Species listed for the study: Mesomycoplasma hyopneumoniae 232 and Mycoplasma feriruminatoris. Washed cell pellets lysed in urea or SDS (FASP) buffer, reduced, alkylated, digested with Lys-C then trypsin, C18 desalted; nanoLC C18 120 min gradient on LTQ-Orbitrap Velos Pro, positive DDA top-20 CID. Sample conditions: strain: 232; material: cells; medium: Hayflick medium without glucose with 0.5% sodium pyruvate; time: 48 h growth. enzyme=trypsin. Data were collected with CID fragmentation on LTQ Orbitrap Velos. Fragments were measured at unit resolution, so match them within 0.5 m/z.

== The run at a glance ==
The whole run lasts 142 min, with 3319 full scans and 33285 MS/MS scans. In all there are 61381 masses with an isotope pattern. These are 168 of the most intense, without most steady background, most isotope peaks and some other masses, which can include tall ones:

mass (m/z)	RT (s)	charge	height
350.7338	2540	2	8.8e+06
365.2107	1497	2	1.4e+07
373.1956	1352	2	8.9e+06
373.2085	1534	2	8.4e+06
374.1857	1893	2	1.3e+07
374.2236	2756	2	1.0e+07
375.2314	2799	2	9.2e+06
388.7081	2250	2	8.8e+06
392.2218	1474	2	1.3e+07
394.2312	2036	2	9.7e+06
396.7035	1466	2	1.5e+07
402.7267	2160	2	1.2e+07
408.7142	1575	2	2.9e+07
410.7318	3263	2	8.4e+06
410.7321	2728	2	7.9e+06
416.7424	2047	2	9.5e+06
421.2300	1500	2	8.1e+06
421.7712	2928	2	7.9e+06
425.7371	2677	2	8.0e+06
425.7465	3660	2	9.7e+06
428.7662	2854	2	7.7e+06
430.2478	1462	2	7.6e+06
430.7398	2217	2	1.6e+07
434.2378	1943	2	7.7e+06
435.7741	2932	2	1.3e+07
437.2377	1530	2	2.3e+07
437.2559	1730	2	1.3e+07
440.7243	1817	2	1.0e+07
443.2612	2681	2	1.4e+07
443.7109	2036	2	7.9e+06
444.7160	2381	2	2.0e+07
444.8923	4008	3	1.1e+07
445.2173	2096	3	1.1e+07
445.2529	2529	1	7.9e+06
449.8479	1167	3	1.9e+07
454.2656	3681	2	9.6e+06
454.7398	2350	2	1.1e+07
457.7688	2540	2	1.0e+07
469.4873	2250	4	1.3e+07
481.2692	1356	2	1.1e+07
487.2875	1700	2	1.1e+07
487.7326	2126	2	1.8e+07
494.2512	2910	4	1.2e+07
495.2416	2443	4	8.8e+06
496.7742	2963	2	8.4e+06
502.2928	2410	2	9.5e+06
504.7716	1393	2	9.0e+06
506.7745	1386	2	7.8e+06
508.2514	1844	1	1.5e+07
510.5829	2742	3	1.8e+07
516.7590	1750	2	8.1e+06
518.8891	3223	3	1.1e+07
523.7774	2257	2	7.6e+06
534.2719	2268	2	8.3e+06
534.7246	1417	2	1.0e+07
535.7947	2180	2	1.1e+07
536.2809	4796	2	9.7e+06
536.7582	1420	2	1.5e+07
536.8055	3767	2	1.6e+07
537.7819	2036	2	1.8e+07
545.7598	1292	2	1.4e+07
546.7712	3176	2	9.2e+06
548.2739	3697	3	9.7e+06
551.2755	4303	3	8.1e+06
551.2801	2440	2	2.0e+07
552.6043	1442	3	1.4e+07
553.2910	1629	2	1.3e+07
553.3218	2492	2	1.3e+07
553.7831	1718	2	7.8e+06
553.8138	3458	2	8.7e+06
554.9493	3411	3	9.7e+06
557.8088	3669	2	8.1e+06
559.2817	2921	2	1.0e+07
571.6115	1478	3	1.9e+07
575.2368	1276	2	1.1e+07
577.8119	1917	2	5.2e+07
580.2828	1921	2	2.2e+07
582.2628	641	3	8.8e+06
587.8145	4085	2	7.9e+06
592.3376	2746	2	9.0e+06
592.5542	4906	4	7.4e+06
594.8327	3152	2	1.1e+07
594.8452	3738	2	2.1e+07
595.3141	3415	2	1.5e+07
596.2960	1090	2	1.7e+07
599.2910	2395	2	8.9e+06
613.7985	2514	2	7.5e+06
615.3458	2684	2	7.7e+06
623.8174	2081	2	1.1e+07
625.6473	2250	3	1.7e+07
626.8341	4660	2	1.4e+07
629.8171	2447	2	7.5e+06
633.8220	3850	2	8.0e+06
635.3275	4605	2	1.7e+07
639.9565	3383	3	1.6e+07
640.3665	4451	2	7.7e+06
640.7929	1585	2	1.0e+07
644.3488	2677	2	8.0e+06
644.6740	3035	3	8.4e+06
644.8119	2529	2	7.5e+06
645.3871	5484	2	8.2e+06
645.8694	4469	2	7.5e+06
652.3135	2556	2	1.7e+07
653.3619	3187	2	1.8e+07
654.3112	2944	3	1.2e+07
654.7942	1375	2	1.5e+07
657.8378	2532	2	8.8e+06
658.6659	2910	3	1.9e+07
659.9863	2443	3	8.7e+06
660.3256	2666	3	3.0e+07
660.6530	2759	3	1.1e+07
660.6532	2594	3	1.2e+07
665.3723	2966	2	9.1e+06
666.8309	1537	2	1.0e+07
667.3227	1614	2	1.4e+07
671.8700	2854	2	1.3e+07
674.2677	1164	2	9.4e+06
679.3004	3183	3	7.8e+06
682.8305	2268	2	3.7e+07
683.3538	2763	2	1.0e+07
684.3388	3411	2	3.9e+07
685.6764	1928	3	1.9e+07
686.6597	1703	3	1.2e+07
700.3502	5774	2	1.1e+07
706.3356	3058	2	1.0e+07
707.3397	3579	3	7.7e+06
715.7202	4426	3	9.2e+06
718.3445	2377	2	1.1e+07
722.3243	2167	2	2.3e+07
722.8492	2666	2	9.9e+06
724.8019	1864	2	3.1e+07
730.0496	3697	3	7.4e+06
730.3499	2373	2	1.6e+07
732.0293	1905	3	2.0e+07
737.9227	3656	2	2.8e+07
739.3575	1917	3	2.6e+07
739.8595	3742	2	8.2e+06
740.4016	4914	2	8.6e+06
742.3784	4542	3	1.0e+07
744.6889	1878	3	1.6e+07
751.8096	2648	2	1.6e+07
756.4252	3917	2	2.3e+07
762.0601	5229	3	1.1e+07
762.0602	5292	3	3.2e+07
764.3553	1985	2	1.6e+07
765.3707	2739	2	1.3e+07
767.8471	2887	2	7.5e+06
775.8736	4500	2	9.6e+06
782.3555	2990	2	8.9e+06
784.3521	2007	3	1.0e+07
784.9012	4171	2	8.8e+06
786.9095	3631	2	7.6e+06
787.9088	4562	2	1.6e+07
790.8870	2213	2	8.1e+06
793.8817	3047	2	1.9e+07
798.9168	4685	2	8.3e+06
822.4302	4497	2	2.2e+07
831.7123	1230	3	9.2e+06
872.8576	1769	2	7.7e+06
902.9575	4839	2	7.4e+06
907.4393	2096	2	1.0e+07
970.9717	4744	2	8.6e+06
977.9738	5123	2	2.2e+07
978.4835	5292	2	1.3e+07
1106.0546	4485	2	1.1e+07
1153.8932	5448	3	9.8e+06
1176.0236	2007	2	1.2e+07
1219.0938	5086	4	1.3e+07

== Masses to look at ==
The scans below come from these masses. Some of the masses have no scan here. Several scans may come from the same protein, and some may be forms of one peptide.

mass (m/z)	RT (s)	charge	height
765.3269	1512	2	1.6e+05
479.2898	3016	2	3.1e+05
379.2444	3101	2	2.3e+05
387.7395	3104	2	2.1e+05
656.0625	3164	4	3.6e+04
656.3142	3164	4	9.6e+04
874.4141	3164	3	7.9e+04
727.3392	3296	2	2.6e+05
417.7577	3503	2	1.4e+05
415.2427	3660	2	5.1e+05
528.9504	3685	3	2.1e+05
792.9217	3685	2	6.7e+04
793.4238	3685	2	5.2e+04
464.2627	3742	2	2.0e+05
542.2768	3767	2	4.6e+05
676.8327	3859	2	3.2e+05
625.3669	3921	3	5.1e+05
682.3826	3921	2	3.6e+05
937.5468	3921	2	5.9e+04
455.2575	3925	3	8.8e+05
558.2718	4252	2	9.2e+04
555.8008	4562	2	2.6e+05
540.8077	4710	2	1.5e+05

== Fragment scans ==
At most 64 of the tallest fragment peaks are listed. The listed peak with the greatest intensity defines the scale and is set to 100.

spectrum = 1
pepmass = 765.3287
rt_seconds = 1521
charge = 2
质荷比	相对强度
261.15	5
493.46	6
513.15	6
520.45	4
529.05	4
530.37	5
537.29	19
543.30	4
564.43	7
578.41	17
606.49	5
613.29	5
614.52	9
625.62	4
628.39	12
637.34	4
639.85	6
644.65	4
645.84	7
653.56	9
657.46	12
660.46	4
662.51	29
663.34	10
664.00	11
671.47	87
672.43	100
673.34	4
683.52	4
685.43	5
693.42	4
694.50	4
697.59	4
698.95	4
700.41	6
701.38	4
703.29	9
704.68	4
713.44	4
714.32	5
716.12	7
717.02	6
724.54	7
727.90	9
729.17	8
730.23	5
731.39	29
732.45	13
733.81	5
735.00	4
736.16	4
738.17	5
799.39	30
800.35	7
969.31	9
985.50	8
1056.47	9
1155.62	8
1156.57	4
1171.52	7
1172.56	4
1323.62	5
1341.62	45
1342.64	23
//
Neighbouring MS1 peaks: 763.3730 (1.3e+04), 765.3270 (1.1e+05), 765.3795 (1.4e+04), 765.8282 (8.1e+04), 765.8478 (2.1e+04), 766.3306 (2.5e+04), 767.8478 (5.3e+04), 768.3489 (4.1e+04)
Peak identities: no ion series assigned
Possible sequences: no peptide assigned

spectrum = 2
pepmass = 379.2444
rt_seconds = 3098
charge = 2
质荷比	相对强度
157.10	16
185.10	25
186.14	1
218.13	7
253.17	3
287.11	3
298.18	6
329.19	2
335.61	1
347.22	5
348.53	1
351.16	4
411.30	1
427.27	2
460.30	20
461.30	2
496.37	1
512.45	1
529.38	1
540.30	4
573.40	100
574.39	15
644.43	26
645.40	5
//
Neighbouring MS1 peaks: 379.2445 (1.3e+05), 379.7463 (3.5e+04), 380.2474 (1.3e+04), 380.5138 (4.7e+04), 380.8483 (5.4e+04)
Peak identities: 218.13 = y2; 347.22 = y3; 460.30 = y4; 573.40 = y5; 287.11 = y5 2+; 644.43 = y6; 185.10 = b2; 298.18 = b3; 411.30 = b4; 540.30 = b5; 157.10 = a2; 461.30 = y4 isotope; 574.39 = y5 isotope; 645.40 = y6 isotope
Possible sequences:
1. IALLEAK (prob. 99%)
Protein: Glycerol-3-phosphate dehydrogenase (glpD, Q5ZZV1, Mesomycoplasma hyopneumoniae)

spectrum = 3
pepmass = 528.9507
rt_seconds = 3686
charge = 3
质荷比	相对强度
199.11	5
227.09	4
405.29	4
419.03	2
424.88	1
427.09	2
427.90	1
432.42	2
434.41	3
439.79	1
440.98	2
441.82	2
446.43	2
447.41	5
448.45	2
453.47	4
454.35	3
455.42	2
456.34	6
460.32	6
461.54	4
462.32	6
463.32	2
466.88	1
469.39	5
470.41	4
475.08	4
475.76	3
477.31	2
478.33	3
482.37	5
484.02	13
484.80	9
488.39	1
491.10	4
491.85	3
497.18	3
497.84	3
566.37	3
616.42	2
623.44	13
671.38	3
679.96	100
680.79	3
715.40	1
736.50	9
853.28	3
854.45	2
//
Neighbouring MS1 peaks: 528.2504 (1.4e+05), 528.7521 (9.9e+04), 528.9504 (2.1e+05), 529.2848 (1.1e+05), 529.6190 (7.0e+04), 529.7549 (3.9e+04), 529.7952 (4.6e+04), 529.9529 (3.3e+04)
Peak identities: 566.37 = y11 2+; 623.44 = y12 2+; 679.96 = y13 2+; 736.50 = y14 2+; 227.09 = b2; 199.11 = a2
Possible sequences:
1. IIINAAGHYADEIGK (prob. 99%)
Protein: Glycerol-3-phosphate dehydrogenase (glpD, Q5ZZV1, Mesomycoplasma hyopneumoniae)

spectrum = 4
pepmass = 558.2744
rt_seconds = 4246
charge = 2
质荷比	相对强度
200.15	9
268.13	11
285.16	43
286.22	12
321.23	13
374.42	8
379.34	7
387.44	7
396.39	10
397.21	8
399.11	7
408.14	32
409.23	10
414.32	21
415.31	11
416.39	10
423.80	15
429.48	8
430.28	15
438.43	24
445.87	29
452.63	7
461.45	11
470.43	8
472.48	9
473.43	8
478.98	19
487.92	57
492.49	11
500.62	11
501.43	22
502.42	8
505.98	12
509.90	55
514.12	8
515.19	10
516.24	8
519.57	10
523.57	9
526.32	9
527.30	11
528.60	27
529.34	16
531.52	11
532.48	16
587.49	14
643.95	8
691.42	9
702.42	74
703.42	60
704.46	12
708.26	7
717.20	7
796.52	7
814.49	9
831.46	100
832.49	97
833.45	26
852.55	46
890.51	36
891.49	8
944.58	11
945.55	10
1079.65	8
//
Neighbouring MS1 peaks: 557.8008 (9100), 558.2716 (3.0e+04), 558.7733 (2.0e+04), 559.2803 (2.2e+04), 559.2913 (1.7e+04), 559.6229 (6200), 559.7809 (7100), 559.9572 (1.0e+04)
Peak identities: 321.23 = y3; 408.14 = y4; 702.42 = y6; 831.46 = y7; 944.58 = y8; 501.43 = y9 2+; 285.16 = b3; 414.32 = b4; 708.26 = b6; 268.13 = b3-NH3; 691.42 = b6-NH3; 409.23 = y4 isotope
Possible sequences:
1. NGLEFFSSSK (prob. 99%)
Protein: Glycerol-3-phosphate dehydrogenase (glpD, Q5ZZV1, Mesomycoplasma hyopneumoniae)

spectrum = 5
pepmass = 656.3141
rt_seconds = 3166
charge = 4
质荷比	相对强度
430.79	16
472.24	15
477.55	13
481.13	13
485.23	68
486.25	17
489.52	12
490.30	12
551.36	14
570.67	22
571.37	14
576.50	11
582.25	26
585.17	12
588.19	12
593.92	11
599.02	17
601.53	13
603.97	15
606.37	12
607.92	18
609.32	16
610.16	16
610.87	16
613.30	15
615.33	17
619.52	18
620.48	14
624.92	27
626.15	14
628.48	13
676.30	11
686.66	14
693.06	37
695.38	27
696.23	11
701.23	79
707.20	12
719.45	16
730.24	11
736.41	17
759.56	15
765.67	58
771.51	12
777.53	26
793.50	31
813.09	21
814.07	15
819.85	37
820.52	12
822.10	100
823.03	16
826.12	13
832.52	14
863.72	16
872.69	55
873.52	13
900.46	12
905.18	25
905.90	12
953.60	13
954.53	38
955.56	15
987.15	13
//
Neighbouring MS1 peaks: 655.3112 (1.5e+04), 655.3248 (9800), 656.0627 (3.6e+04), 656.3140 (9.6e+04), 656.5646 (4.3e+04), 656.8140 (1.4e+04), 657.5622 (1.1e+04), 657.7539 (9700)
Peak identities: 485.23 = y5; 693.06 = y13 2+; 736.41 = y14 2+; 793.50 = y15 2+; 822.10 = y16 2+; 872.69 = y17 2+; 676.30 = b6; 619.52 = b12 2+; 486.25 = y5 isotope
Possible sequences:
1. KYPASETTTGNSGIIHC[Carbamidomethyl]GFDPSPGK via the M+1 peak (prob. 95%)
Protein: Glycerol-3-phosphate dehydrogenase (glpD, Q5ZZV1, Mesomycoplasma hyopneumoniae)

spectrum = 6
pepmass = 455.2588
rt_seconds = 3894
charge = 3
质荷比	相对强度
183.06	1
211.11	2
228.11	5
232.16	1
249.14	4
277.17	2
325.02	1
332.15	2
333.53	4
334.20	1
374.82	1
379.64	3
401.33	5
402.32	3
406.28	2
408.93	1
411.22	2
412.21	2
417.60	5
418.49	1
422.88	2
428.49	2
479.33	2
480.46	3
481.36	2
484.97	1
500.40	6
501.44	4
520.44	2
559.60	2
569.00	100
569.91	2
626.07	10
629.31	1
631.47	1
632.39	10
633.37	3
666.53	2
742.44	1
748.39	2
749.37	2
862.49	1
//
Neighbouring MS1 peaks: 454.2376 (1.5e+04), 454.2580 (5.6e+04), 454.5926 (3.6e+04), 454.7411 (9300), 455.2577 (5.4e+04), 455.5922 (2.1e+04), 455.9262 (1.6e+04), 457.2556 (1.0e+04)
Peak identities: 500.40 = y4; 428.49 = y7 2+; 569.00 = y10 2+; 379.64 = y10 3+; 626.07 = y11 2+; 228.11 = b2
Possible sequences:
1. INPALIIEESHK (prob. 99%)
Protein: Acyl carrier protein phosphodiesterase (acpD, Q600K2, Mesomycoplasma hyopneumoniae)

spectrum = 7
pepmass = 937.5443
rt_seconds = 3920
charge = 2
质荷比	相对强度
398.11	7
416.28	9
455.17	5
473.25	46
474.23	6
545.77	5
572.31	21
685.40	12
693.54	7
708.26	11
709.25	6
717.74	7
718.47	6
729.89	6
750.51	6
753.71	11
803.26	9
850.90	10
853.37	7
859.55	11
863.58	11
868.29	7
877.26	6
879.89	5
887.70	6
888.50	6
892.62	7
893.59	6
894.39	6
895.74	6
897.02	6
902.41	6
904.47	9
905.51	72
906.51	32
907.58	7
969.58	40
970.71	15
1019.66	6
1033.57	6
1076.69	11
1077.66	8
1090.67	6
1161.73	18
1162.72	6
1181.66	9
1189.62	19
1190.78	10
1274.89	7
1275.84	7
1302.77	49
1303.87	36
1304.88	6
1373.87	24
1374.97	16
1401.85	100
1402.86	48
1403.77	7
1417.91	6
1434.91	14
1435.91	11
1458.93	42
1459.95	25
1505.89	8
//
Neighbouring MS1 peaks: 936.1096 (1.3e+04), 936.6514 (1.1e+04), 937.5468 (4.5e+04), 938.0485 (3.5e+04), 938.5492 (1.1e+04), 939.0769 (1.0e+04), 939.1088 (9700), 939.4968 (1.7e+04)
Peak identities: 416.28 = y4; 473.25 = y5; 572.31 = y6; 685.40 = y7; 969.58 = y10; 1181.66 = y12; 1434.91 = y14; 1505.89 = y15; 753.71 = y15 2+; 803.26 = y16 2+; 859.55 = y17 2+; 693.54 = b7; 905.51 = b9; 1076.69 = b11; 1189.62 = b12; 1302.77 = b13; 1401.85 = b14; 1458.93 = b15; 729.89 = b15 2+; 455.17 = y5-H2O; 888.50 = b9-NH3; 1373.87 = a14; 474.23 = y5 isotope; 906.51 = b9 isotope; 970.71 = y10 isotope; 1077.66 = b11 isotope; 1190.78 = b12 isotope; 1303.87 = b13 isotope; 1402.86 = b14 isotope; 1435.91 = y14 isotope; 1459.95 = b15 isotope
Possible sequences:
1. GVIVAPRPDGNILVGPTAK (prob. 99%)
Protein: Glycerol-3-phosphate dehydrogenase (glpD, Q5ZZV1, Mesomycoplasma hyopneumoniae)

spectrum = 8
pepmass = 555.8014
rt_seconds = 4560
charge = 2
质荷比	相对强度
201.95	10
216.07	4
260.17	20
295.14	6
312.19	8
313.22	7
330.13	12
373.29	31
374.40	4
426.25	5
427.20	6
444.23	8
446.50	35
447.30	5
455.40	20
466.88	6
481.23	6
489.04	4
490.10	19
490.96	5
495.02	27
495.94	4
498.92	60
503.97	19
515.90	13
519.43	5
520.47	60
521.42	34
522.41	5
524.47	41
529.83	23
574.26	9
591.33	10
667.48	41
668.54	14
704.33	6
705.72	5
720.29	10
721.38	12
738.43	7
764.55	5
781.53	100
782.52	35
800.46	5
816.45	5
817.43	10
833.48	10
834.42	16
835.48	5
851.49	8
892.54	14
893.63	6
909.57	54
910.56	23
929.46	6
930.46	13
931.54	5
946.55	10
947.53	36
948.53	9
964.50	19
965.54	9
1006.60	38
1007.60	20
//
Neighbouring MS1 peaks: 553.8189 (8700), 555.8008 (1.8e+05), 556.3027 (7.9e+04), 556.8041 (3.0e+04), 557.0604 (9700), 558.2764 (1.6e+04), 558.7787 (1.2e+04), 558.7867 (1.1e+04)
Peak identities: 260.17 = y2; 373.29 = y3; 520.47 = y4; 667.48 = y5; 781.53 = y6; 909.57 = y7; 455.40 = y7 2+; 498.92 = y8 2+; 330.13 = b3; 444.23 = b4; 591.33 = b5; 738.43 = b6; 851.49 = b7; 964.50 = b8; 764.55 = y6-NH3; 892.54 = y7-NH3; 312.19 = b3-H2O; 426.25 = b4-H2O; 427.20 = b4-NH3; 574.26 = b5-NH3; 720.29 = b6-H2O; 721.38 = b6-NH3; 833.48 = b7-H2O; 834.42 = b7-NH3; 946.55 = b8-H2O; 947.53 = b8-NH3; 374.40 = y3 isotope; 668.54 = y5 isotope; 782.52 = y6 isotope; 835.48 = b7-NH3 isotope; 893.63 = y7-NH3 isotope; 910.56 = y7 isotope; 948.53 = b8-NH3 isotope; 965.54 = b8 isotope
Possible sequences:
1. NSQNFFLIK (prob. 99%)
Protein: Glycerol-3-phosphate dehydrogenase (glpD, Q5ZZV1, Mesomycoplasma hyopneumoniae)

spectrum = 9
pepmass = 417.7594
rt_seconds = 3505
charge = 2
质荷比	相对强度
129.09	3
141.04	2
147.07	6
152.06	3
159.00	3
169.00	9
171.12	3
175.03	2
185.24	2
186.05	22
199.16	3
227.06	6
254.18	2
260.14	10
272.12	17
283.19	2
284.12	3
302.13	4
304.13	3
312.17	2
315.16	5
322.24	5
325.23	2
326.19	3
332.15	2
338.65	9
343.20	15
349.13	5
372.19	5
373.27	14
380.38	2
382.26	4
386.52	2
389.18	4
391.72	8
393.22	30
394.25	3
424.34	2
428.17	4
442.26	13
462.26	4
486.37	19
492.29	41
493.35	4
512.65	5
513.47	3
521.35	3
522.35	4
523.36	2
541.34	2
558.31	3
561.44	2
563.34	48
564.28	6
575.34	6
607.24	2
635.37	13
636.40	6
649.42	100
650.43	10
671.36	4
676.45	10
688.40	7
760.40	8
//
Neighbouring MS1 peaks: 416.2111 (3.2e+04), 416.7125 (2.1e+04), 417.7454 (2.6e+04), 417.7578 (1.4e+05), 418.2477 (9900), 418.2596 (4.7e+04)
Peak identities: 147.07 = y1; 260.14 = y2; 373.27 = y3; 486.37 = y4; 649.42 = y5; 186.05 = b2; 349.13 = b3; 462.26 = b4; 575.34 = b5; 688.40 = b6; 129.09 = y1-H2O; 169.00 = b2-NH3; 332.15 = b3-NH3; 558.31 = b5-NH3; 671.36 = b6-NH3; 650.43 = y5 isotope
Possible sequences:
1. GQYLILK (prob. 95%)
Protein: Glycerol-3-phosphate dehydrogenase (glpD, Q5ZZV1, Mesomycoplasma hyopneumoniae)

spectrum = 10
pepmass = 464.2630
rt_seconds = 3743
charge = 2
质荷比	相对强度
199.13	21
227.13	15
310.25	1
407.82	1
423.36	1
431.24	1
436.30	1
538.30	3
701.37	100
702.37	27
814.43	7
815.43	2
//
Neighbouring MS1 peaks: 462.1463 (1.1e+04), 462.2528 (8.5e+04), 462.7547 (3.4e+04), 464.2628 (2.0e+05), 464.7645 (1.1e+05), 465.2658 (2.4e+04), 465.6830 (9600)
Peak identities: 310.25 = y2; 423.36 = y3; 538.30 = y4; 701.37 = y5; 814.43 = y6; 227.13 = b2; 199.13 = a2; 702.37 = y5 isotope; 815.43 = y6 isotope
Possible sequences:
1. IIYDLYK (prob. 99%)
Protein: Glycerol-3-phosphate dehydrogenase (glpD, Q5ZZV1, Mesomycoplasma hyopneumoniae)

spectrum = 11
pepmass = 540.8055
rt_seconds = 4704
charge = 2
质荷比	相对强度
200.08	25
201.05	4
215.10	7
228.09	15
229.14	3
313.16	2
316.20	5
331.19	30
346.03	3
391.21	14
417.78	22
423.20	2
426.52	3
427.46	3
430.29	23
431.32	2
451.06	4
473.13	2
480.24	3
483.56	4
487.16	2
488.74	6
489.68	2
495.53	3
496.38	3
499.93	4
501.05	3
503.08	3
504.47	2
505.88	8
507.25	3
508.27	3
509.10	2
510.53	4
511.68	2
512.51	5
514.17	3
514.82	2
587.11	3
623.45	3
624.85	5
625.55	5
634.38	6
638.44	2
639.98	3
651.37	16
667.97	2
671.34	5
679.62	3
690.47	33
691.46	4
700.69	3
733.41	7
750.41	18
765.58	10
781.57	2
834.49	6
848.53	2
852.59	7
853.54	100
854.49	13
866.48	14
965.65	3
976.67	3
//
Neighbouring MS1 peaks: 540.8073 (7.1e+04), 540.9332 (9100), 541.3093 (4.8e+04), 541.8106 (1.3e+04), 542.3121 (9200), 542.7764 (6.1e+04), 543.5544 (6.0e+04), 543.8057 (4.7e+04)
Peak identities: 331.19 = y3; 430.29 = y4; 690.47 = y6; 853.54 = y7; 228.09 = b2; 391.21 = b3; 651.37 = b5; 750.41 = b6; 313.16 = y3-H2O; 634.38 = b5-NH3; 733.41 = b6-NH3; 200.08 = a2; 431.32 = y4 isotope; 691.46 = y6 isotope; 854.49 = y7 isotope
Possible sequences:
1. NIYFLVPSK (prob. 90%)
Protein: Glycerol-3-phosphate dehydrogenase (glpD, Q5ZZV1, Mesomycoplasma hyopneumoniae)

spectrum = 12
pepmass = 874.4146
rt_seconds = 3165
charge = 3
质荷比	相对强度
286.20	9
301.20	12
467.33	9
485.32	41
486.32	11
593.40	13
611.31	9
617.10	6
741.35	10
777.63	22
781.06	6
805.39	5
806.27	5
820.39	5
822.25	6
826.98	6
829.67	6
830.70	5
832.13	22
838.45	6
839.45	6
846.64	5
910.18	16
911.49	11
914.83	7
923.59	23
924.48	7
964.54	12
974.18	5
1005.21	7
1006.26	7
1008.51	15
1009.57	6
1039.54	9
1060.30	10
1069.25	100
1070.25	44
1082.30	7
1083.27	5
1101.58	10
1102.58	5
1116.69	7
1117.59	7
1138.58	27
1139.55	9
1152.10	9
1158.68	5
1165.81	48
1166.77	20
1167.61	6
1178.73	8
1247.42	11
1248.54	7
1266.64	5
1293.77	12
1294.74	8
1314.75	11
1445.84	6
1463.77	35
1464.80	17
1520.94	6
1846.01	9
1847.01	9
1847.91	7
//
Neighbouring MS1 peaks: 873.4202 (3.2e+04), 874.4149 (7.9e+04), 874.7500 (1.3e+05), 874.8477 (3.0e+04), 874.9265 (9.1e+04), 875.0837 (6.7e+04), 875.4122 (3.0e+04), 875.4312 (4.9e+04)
Peak identities: 301.20 = y3; 485.32 = y5; 964.54 = y9; 1101.58 = y10; 822.25 = y16 2+; 1165.81 = y23 2+; 1247.42 = y24 2+; 832.13 = y24 3+; 1520.94 = b15; 829.67 = b16 2+; 1069.25 = b20 2+; 467.33 = y5-H2O; 1060.30 = b20-H2O 2+; 1152.10 = b22-H2O 2+; 1008.51 = a10; 777.63 = y23 3+ or b7; 486.32 = y5 isotope; 1102.58 = y10 isotope
Possible sequences:
1. KYPASETTTGNSGIIHC[Carbamidomethyl]GFDPSPGK (prob. 90%)
Protein: Glycerol-3-phosphate dehydrogenase (glpD, Q5ZZV1, Mesomycoplasma hyopneumoniae)

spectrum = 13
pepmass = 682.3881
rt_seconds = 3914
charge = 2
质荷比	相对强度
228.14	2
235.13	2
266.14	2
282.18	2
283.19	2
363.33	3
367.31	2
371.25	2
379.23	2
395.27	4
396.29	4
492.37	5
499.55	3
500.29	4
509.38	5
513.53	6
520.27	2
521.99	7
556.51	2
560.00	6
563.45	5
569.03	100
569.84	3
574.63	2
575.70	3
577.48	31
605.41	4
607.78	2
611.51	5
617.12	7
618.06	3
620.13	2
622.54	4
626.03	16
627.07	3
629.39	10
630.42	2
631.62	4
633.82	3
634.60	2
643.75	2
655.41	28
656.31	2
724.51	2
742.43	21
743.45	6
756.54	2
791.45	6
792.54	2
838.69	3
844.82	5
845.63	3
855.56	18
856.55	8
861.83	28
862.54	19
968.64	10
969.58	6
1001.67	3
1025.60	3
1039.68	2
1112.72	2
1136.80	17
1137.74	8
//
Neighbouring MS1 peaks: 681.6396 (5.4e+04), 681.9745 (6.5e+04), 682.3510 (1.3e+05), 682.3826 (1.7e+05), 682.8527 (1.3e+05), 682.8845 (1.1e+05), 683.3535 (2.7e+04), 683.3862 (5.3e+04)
Same neutral mass as scan 6, in a different charge state and at about the same time. Recurring here: scan 6's b2, y4, y10 2+ and y11 2+.
Peak identities: 371.25 = y3; 500.29 = y4; 629.39 = y5; 742.43 = y6; 855.56 = y7; 968.64 = y8; 1039.68 = y9; 1136.80 = y10; 569.03 = y10 2+; 626.03 = y11 2+; 228.14 = b2; 396.29 = b4; 509.38 = b5; 622.54 = b6; 724.51 = y6-H2O; 379.23 = b4-NH3; 492.37 = b5-NH3; 605.41 = b6-NH3; 630.42 = y5 isotope; 743.45 = y6 isotope; 856.55 = y7 isotope; 969.58 = y8 isotope; 1137.74 = y10 isotope
Possible sequences:
1. INPALIIEESHK (prob. 90%)
Protein: Acyl carrier protein phosphodiesterase (acpD, Q600K2, Mesomycoplasma hyopneumoniae)

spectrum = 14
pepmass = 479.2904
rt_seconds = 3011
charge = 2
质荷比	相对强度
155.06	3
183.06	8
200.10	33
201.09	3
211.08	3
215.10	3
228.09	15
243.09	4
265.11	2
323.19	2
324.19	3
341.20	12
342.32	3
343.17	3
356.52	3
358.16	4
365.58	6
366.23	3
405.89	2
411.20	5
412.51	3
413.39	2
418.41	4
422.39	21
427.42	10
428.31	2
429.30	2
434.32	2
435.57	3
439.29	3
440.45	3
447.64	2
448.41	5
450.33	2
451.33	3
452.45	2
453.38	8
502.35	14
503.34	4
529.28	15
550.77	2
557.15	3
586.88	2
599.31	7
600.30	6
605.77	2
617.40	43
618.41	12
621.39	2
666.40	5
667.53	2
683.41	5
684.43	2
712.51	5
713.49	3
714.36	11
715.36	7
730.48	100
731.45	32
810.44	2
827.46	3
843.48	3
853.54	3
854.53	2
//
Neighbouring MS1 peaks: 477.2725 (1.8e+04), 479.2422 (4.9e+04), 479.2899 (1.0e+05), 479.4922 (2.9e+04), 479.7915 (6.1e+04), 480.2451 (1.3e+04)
Peak identities: 502.35 = y4; 617.40 = y5; 730.48 = y6; 843.48 = y7; 422.39 = y7 2+; 228.09 = b2; 341.20 = b3; 683.41 = b6; 712.51 = y6-H2O; 211.08 = b2-NH3; 323.19 = b3-H2O; 324.19 = b3-NH3; 439.29 = b4-NH3; 666.40 = b6-NH3; 200.10 = a2; 503.34 = y4 isotope; 618.41 = y5 isotope; 667.53 = b6-NH3 isotope; 684.43 = b6 isotope; 731.45 = y6 isotope
Possible sequences:
1. NLLDNIKK (prob. 95%)
Protein: Acyl carrier protein phosphodiesterase (acpD, Q600K2, Mesomycoplasma hyopneumoniae)

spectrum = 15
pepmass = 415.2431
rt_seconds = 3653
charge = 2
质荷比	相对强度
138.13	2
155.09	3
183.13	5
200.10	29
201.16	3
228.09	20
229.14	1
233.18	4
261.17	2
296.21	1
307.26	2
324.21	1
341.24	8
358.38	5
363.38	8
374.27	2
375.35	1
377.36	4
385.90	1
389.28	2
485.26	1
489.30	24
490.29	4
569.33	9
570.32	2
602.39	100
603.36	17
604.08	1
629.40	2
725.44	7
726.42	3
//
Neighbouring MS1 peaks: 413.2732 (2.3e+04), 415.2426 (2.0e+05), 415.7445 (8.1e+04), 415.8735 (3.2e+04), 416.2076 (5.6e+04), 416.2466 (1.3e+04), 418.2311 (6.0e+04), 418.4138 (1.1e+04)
Relative to scan 14, the neutral mass is about 128.09 Da lighter. The peaks in common include that scan's b2 and b3. Shifted by that mass, divided by the ion's charge: that scan's y4 to 374.27 (y3 here), y5 to 489.30 (y4 here), y6 to 602.39 (y5 here), y7 2+ to 358.38 (y6 2+ here).
Peak identities: 374.27 = y3; 489.30 = y4; 602.39 = y5; 358.38 = y6 2+; 228.09 = b2; 341.24 = b3; 570.32 = b5; 324.21 = b3-NH3; 200.10 = a2; 490.29 = y4 isotope; 603.36 = y5 isotope
Possible sequences:
1. NLLDNIK (prob. 80%)
2. NIIDNLK (prob. 15%)
I/L variants: identical fragment masses.
Protein: Acyl carrier protein phosphodiesterase (acpD, Q600K2, Mesomycoplasma hyopneumoniae)

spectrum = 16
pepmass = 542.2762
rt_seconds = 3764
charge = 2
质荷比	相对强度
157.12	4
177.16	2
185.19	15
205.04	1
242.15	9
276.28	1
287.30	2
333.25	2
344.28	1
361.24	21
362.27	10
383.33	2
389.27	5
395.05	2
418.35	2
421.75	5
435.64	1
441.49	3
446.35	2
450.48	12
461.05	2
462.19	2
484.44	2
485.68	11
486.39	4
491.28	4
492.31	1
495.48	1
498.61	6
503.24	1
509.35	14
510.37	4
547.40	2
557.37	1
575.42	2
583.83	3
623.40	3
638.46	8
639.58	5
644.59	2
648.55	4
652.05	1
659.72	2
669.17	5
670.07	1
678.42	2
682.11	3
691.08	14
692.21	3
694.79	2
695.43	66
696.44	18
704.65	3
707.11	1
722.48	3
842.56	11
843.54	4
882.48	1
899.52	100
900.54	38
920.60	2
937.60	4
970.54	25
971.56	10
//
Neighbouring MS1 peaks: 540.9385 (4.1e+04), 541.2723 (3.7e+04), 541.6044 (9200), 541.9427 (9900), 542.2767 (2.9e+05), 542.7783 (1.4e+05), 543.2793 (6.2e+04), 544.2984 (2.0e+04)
Peak identities: 362.27 = y3; 509.35 = y4; 638.46 = y5; 695.43 = y6; 842.56 = y7; 421.75 = y7 2+; 899.52 = y8; 450.48 = y8 2+; 970.54 = y9; 485.68 = y9 2+; 185.19 = b2; 242.15 = b3; 389.27 = b4; 446.35 = b5; 722.48 = b7; 937.60 = b9; 491.28 = y4-H2O; 157.12 = a2; 361.24 = a4; 418.35 = a5; 510.37 = y4 isotope; 696.44 = y6 isotope; 843.54 = y7 isotope; 900.54 = y8 isotope; 971.56 = y9 isotope
Possible sequences:
1. IAGFGEFSQK (prob. 99%)
Protein: Glycerol-3-phosphate dehydrogenase (glpD, Q5ZZV1, Mesomycoplasma hyopneumoniae)

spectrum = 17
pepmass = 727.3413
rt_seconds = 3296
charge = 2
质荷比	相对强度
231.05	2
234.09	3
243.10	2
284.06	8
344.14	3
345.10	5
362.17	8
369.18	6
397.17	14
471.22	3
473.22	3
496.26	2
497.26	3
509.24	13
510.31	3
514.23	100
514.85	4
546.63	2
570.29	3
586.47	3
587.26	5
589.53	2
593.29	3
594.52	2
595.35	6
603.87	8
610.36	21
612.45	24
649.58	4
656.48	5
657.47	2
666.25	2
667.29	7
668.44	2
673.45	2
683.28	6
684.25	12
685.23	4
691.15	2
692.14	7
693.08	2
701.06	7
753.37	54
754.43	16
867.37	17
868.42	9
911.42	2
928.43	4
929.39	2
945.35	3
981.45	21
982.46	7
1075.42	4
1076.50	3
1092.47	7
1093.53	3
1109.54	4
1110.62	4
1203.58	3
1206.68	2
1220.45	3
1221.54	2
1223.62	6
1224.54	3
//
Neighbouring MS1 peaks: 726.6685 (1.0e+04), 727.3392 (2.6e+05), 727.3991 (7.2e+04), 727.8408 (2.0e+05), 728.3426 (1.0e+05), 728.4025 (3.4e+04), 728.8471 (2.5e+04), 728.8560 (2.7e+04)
Peak identities: 234.09 = y2; 362.17 = y3; 509.24 = y4; 753.37 = y6; 867.37 = y7; 981.45 = y8; 1109.54 = y9; 1223.62 = y10; 612.45 = y10 2+; 231.05 = b2; 473.22 = b4; 587.26 = b5; 945.35 = b8; 1220.45 = b10; 344.14 = y3-H2O; 570.29 = b5-NH3; 683.28 = b6-H2O; 684.25 = b6-NH3; 928.43 = b8-NH3; 1075.42 = b9-NH3; 1203.58 = b10-NH3; 510.31 = y4 isotope; 685.23 = b6-NH3 isotope; 754.43 = y6 isotope; 868.42 = y7 isotope; 929.39 = b8-NH3 isotope; 982.46 = y8 isotope; 1076.50 = b9-NH3 isotope; 1110.62 = y9 isotope; 1221.54 = b10 isotope; 1224.54 = y10 isotope
Possible sequences:
1. TENQNNPFFQSK (prob. 99%)
Protein: Glycerol-3-phosphate dehydrogenase (glpD, Q5ZZV1, Mesomycoplasma hyopneumoniae)

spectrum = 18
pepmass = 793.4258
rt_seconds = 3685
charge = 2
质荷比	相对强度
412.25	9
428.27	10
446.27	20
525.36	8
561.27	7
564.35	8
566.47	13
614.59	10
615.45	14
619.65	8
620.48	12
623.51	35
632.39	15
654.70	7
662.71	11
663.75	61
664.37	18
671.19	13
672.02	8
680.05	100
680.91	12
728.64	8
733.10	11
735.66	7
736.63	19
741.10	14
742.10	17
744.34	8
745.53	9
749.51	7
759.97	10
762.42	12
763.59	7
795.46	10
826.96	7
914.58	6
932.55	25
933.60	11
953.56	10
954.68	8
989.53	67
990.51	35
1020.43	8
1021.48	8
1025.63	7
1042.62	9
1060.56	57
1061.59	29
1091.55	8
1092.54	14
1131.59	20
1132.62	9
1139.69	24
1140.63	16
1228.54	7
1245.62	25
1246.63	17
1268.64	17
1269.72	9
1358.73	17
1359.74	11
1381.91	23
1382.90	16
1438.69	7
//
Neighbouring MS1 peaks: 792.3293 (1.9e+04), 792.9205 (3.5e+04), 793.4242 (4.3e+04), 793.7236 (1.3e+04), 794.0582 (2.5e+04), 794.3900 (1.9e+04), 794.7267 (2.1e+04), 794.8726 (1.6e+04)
Peak identities: 446.27 = y4; 561.27 = y5; 632.39 = y6; 795.46 = y7; 932.55 = y8; 989.53 = y9; 1060.56 = y10; 1131.59 = y11; 566.47 = y11 2+; 1245.62 = y12; 623.51 = y12 2+; 1358.73 = y13; 680.05 = y13 2+; 736.63 = y14 2+; 525.36 = b5; 953.56 = b9; 1139.69 = b11; 1268.64 = b12; 1381.91 = b13; 1438.69 = b14; 428.27 = y4-H2O; 914.58 = y8-H2O; 1228.54 = y12-NH3; 933.60 = y8 isotope; 954.68 = b9 isotope; 990.51 = y9 isotope; 1061.59 = y10 isotope; 1132.62 = y11 isotope; 1140.63 = b11 isotope; 1246.63 = y12 isotope; 1269.72 = b12 isotope; 1359.74 = y13 isotope; 1382.90 = b13 isotope
Possible sequences:
1. IIINAAGHYADEIGK via the M+1 peak (prob. 99%)
Protein: Glycerol-3-phosphate dehydrogenase (glpD, Q5ZZV1, Mesomycoplasma hyopneumoniae)

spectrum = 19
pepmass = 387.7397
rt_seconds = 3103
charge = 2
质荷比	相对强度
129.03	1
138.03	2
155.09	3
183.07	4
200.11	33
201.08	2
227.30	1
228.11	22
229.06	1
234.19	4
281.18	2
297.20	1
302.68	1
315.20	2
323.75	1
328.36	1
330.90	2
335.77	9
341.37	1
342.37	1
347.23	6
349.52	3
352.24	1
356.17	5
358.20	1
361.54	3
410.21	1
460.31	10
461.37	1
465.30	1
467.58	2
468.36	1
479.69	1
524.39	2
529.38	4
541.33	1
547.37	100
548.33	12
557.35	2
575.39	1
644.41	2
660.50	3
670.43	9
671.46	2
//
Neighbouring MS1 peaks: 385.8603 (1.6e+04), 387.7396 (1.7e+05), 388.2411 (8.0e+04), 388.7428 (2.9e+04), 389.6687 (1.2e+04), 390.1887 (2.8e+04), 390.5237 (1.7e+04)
Peak identities: 234.19 = y2; 347.23 = y3; 460.31 = y4; 547.37 = y5; 660.50 = y6; 330.90 = y6 2+; 228.11 = b2; 315.20 = b3; 529.38 = y5-H2O; 200.11 = a2; 461.37 = y4 isotope; 548.33 = y5 isotope
Possible sequences:
1. NLSILSK (prob. 95%)
Protein: Glycerol-3-phosphate dehydrogenase (glpD, Q5ZZV1, Mesomycoplasma hyopneumoniae)

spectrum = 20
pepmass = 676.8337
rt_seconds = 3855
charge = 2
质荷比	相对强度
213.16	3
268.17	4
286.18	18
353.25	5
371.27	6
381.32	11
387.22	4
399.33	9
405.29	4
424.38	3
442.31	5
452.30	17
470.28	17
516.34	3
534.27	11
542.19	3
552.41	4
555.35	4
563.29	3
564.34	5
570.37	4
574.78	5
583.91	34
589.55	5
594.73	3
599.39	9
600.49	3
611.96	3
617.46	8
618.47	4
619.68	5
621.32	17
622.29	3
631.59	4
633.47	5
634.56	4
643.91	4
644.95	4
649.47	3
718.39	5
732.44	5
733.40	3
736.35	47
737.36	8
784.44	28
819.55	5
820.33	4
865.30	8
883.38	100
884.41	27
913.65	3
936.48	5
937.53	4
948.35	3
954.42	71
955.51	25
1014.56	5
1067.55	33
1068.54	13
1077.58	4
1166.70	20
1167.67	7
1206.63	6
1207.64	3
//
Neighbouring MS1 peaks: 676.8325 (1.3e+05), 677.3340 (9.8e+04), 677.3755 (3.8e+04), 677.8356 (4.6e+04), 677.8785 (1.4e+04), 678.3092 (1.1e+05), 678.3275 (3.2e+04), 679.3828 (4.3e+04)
Peak identities: 405.29 = y3; 534.27 = y4; 621.32 = y5; 736.35 = y6; 883.38 = y7; 954.42 = y8; 1067.55 = y9; 1166.70 = y10; 583.91 = y10 2+; 633.47 = y11 2+; 286.18 = b3; 399.33 = b4; 470.28 = b5; 617.46 = b6; 732.44 = b7; 819.55 = b8; 1077.58 = b10; 1206.63 = b11; 387.22 = y3-H2O; 516.34 = y4-H2O; 718.39 = y6-H2O; 936.48 = y8-H2O; 268.17 = b3-H2O; 381.32 = b4-H2O; 452.30 = b5-H2O; 599.39 = b6-H2O; 371.27 = a4; 600.49 = b6-H2O isotope; 618.47 = b6 isotope; 622.29 = y5 isotope; 737.36 = y6 isotope; 884.41 = y7 isotope; 937.53 = y8-H2O isotope; 955.51 = y8 isotope; 1068.54 = y9 isotope; 1167.67 = y10 isotope; 1207.64 = b11 isotope
Possible sequences:
1. SVVLAFDSEEEK (prob. 99%)
Protein: Glycerol-3-phosphate dehydrogenase (glpD, Q5ZZV1, Mesomycoplasma hyopneumoniae)

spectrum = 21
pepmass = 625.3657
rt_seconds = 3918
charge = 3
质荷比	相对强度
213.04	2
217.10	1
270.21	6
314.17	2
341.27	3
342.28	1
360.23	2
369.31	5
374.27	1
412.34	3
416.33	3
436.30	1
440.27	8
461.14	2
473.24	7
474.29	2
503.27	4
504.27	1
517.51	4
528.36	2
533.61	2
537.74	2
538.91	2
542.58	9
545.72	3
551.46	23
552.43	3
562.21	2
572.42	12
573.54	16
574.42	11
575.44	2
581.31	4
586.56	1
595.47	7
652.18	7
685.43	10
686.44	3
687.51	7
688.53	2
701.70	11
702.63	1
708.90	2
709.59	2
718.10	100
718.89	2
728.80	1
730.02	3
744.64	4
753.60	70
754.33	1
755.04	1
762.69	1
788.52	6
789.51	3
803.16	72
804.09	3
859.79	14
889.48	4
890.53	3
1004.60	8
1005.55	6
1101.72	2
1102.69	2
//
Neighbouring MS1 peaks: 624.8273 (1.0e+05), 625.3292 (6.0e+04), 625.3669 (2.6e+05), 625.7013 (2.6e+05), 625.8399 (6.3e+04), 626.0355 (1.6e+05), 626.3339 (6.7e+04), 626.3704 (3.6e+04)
The same neutral mass as scan 7, in a different charge state and at about the same time. Recurring here: scan 7's b15 2+, y4, y5, y6, y7, y15 2+, y16 2+ and y17 2+.
Peak identities: 416.33 = y4; 473.24 = y5; 572.42 = y6; 685.43 = y7; 542.58 = y11 2+; 718.10 = y14 2+; 753.60 = y15 2+; 803.16 = y16 2+; 859.79 = y17 2+; 573.54 = y17 3+; 270.21 = b3; 369.31 = b4; 440.27 = b5; 538.91 = b11 2+; 595.47 = b12 2+; 701.70 = b14 2+; 730.02 = b15 2+; 708.90 = y14-H2O 2+; 341.27 = a4; 412.34 = a5; 474.29 = y5 isotope; 686.44 = y7 isotope
Possible sequences:
1. GVIVAPRPDGNILVGPTAK (prob. 99%)
Protein: Glycerol-3-phosphate dehydrogenase (glpD, Q5ZZV1, Mesomycoplasma hyopneumoniae)

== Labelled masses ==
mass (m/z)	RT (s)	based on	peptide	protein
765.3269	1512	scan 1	no label	-
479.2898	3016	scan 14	NLLDNIKK	acpD
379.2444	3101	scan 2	IALLEAK	glpD
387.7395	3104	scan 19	NLSILSK	glpD
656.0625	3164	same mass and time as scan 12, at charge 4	KYPASETTTGNSGIIHC[Carbamidomethyl]GFDPSPGK	glpD
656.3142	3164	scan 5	KYPASETTTGNSGIIHC[Carbamidomethyl]GFDPSPGK via the M+1 peak	glpD
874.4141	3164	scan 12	KYPASETTTGNSGIIHC[Carbamidomethyl]GFDPSPGK	glpD
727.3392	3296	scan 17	TENQNNPFFQSK	glpD
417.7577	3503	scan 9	GQYLILK	glpD
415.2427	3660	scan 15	NLLDNIK (I or L uncertain)	acpD
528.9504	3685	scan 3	IIINAAGHYADEIGK	glpD
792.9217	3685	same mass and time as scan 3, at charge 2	IIINAAGHYADEIGK	glpD
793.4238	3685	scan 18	IIINAAGHYADEIGK via the M+1 peak	glpD
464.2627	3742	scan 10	IIYDLYK	glpD
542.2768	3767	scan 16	IAGFGEFSQK	glpD
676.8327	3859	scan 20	SVVLAFDSEEEK	glpD
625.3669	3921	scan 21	GVIVAPRPDGNILVGPTAK	glpD
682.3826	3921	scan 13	INPALIIEESHK	acpD
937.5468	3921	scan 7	GVIVAPRPDGNILVGPTAK	glpD
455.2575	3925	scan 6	INPALIIEESHK	acpD
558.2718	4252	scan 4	NGLEFFSSSK	glpD
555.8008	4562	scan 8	NSQNFFLIK	glpD
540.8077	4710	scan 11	NIYFLVPSK	glpD

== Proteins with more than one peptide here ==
- Scans 2, 3, 4, 5, 7, 8, 9, 10, 11, 12, 16, 17, 18, 19, 20 and 21: 13 peptides of Glycerol-3-phosphate dehydrogenase (glpD, Q5ZZV1, Mesomycoplasma hyopneumoniae). These scans cover residues 34-65, 95-113, 124-130, 172-181, 188-233, 237-243, 250-258 and 262-280 of its 387 residues.
- Scans 6, 13, 14 and 15: 3 peptides of Acyl carrier protein phosphodiesterase (acpD, Q600K2, Mesomycoplasma hyopneumoniae). These scans cover residues 162-173 and 182-189 of its 194 residues.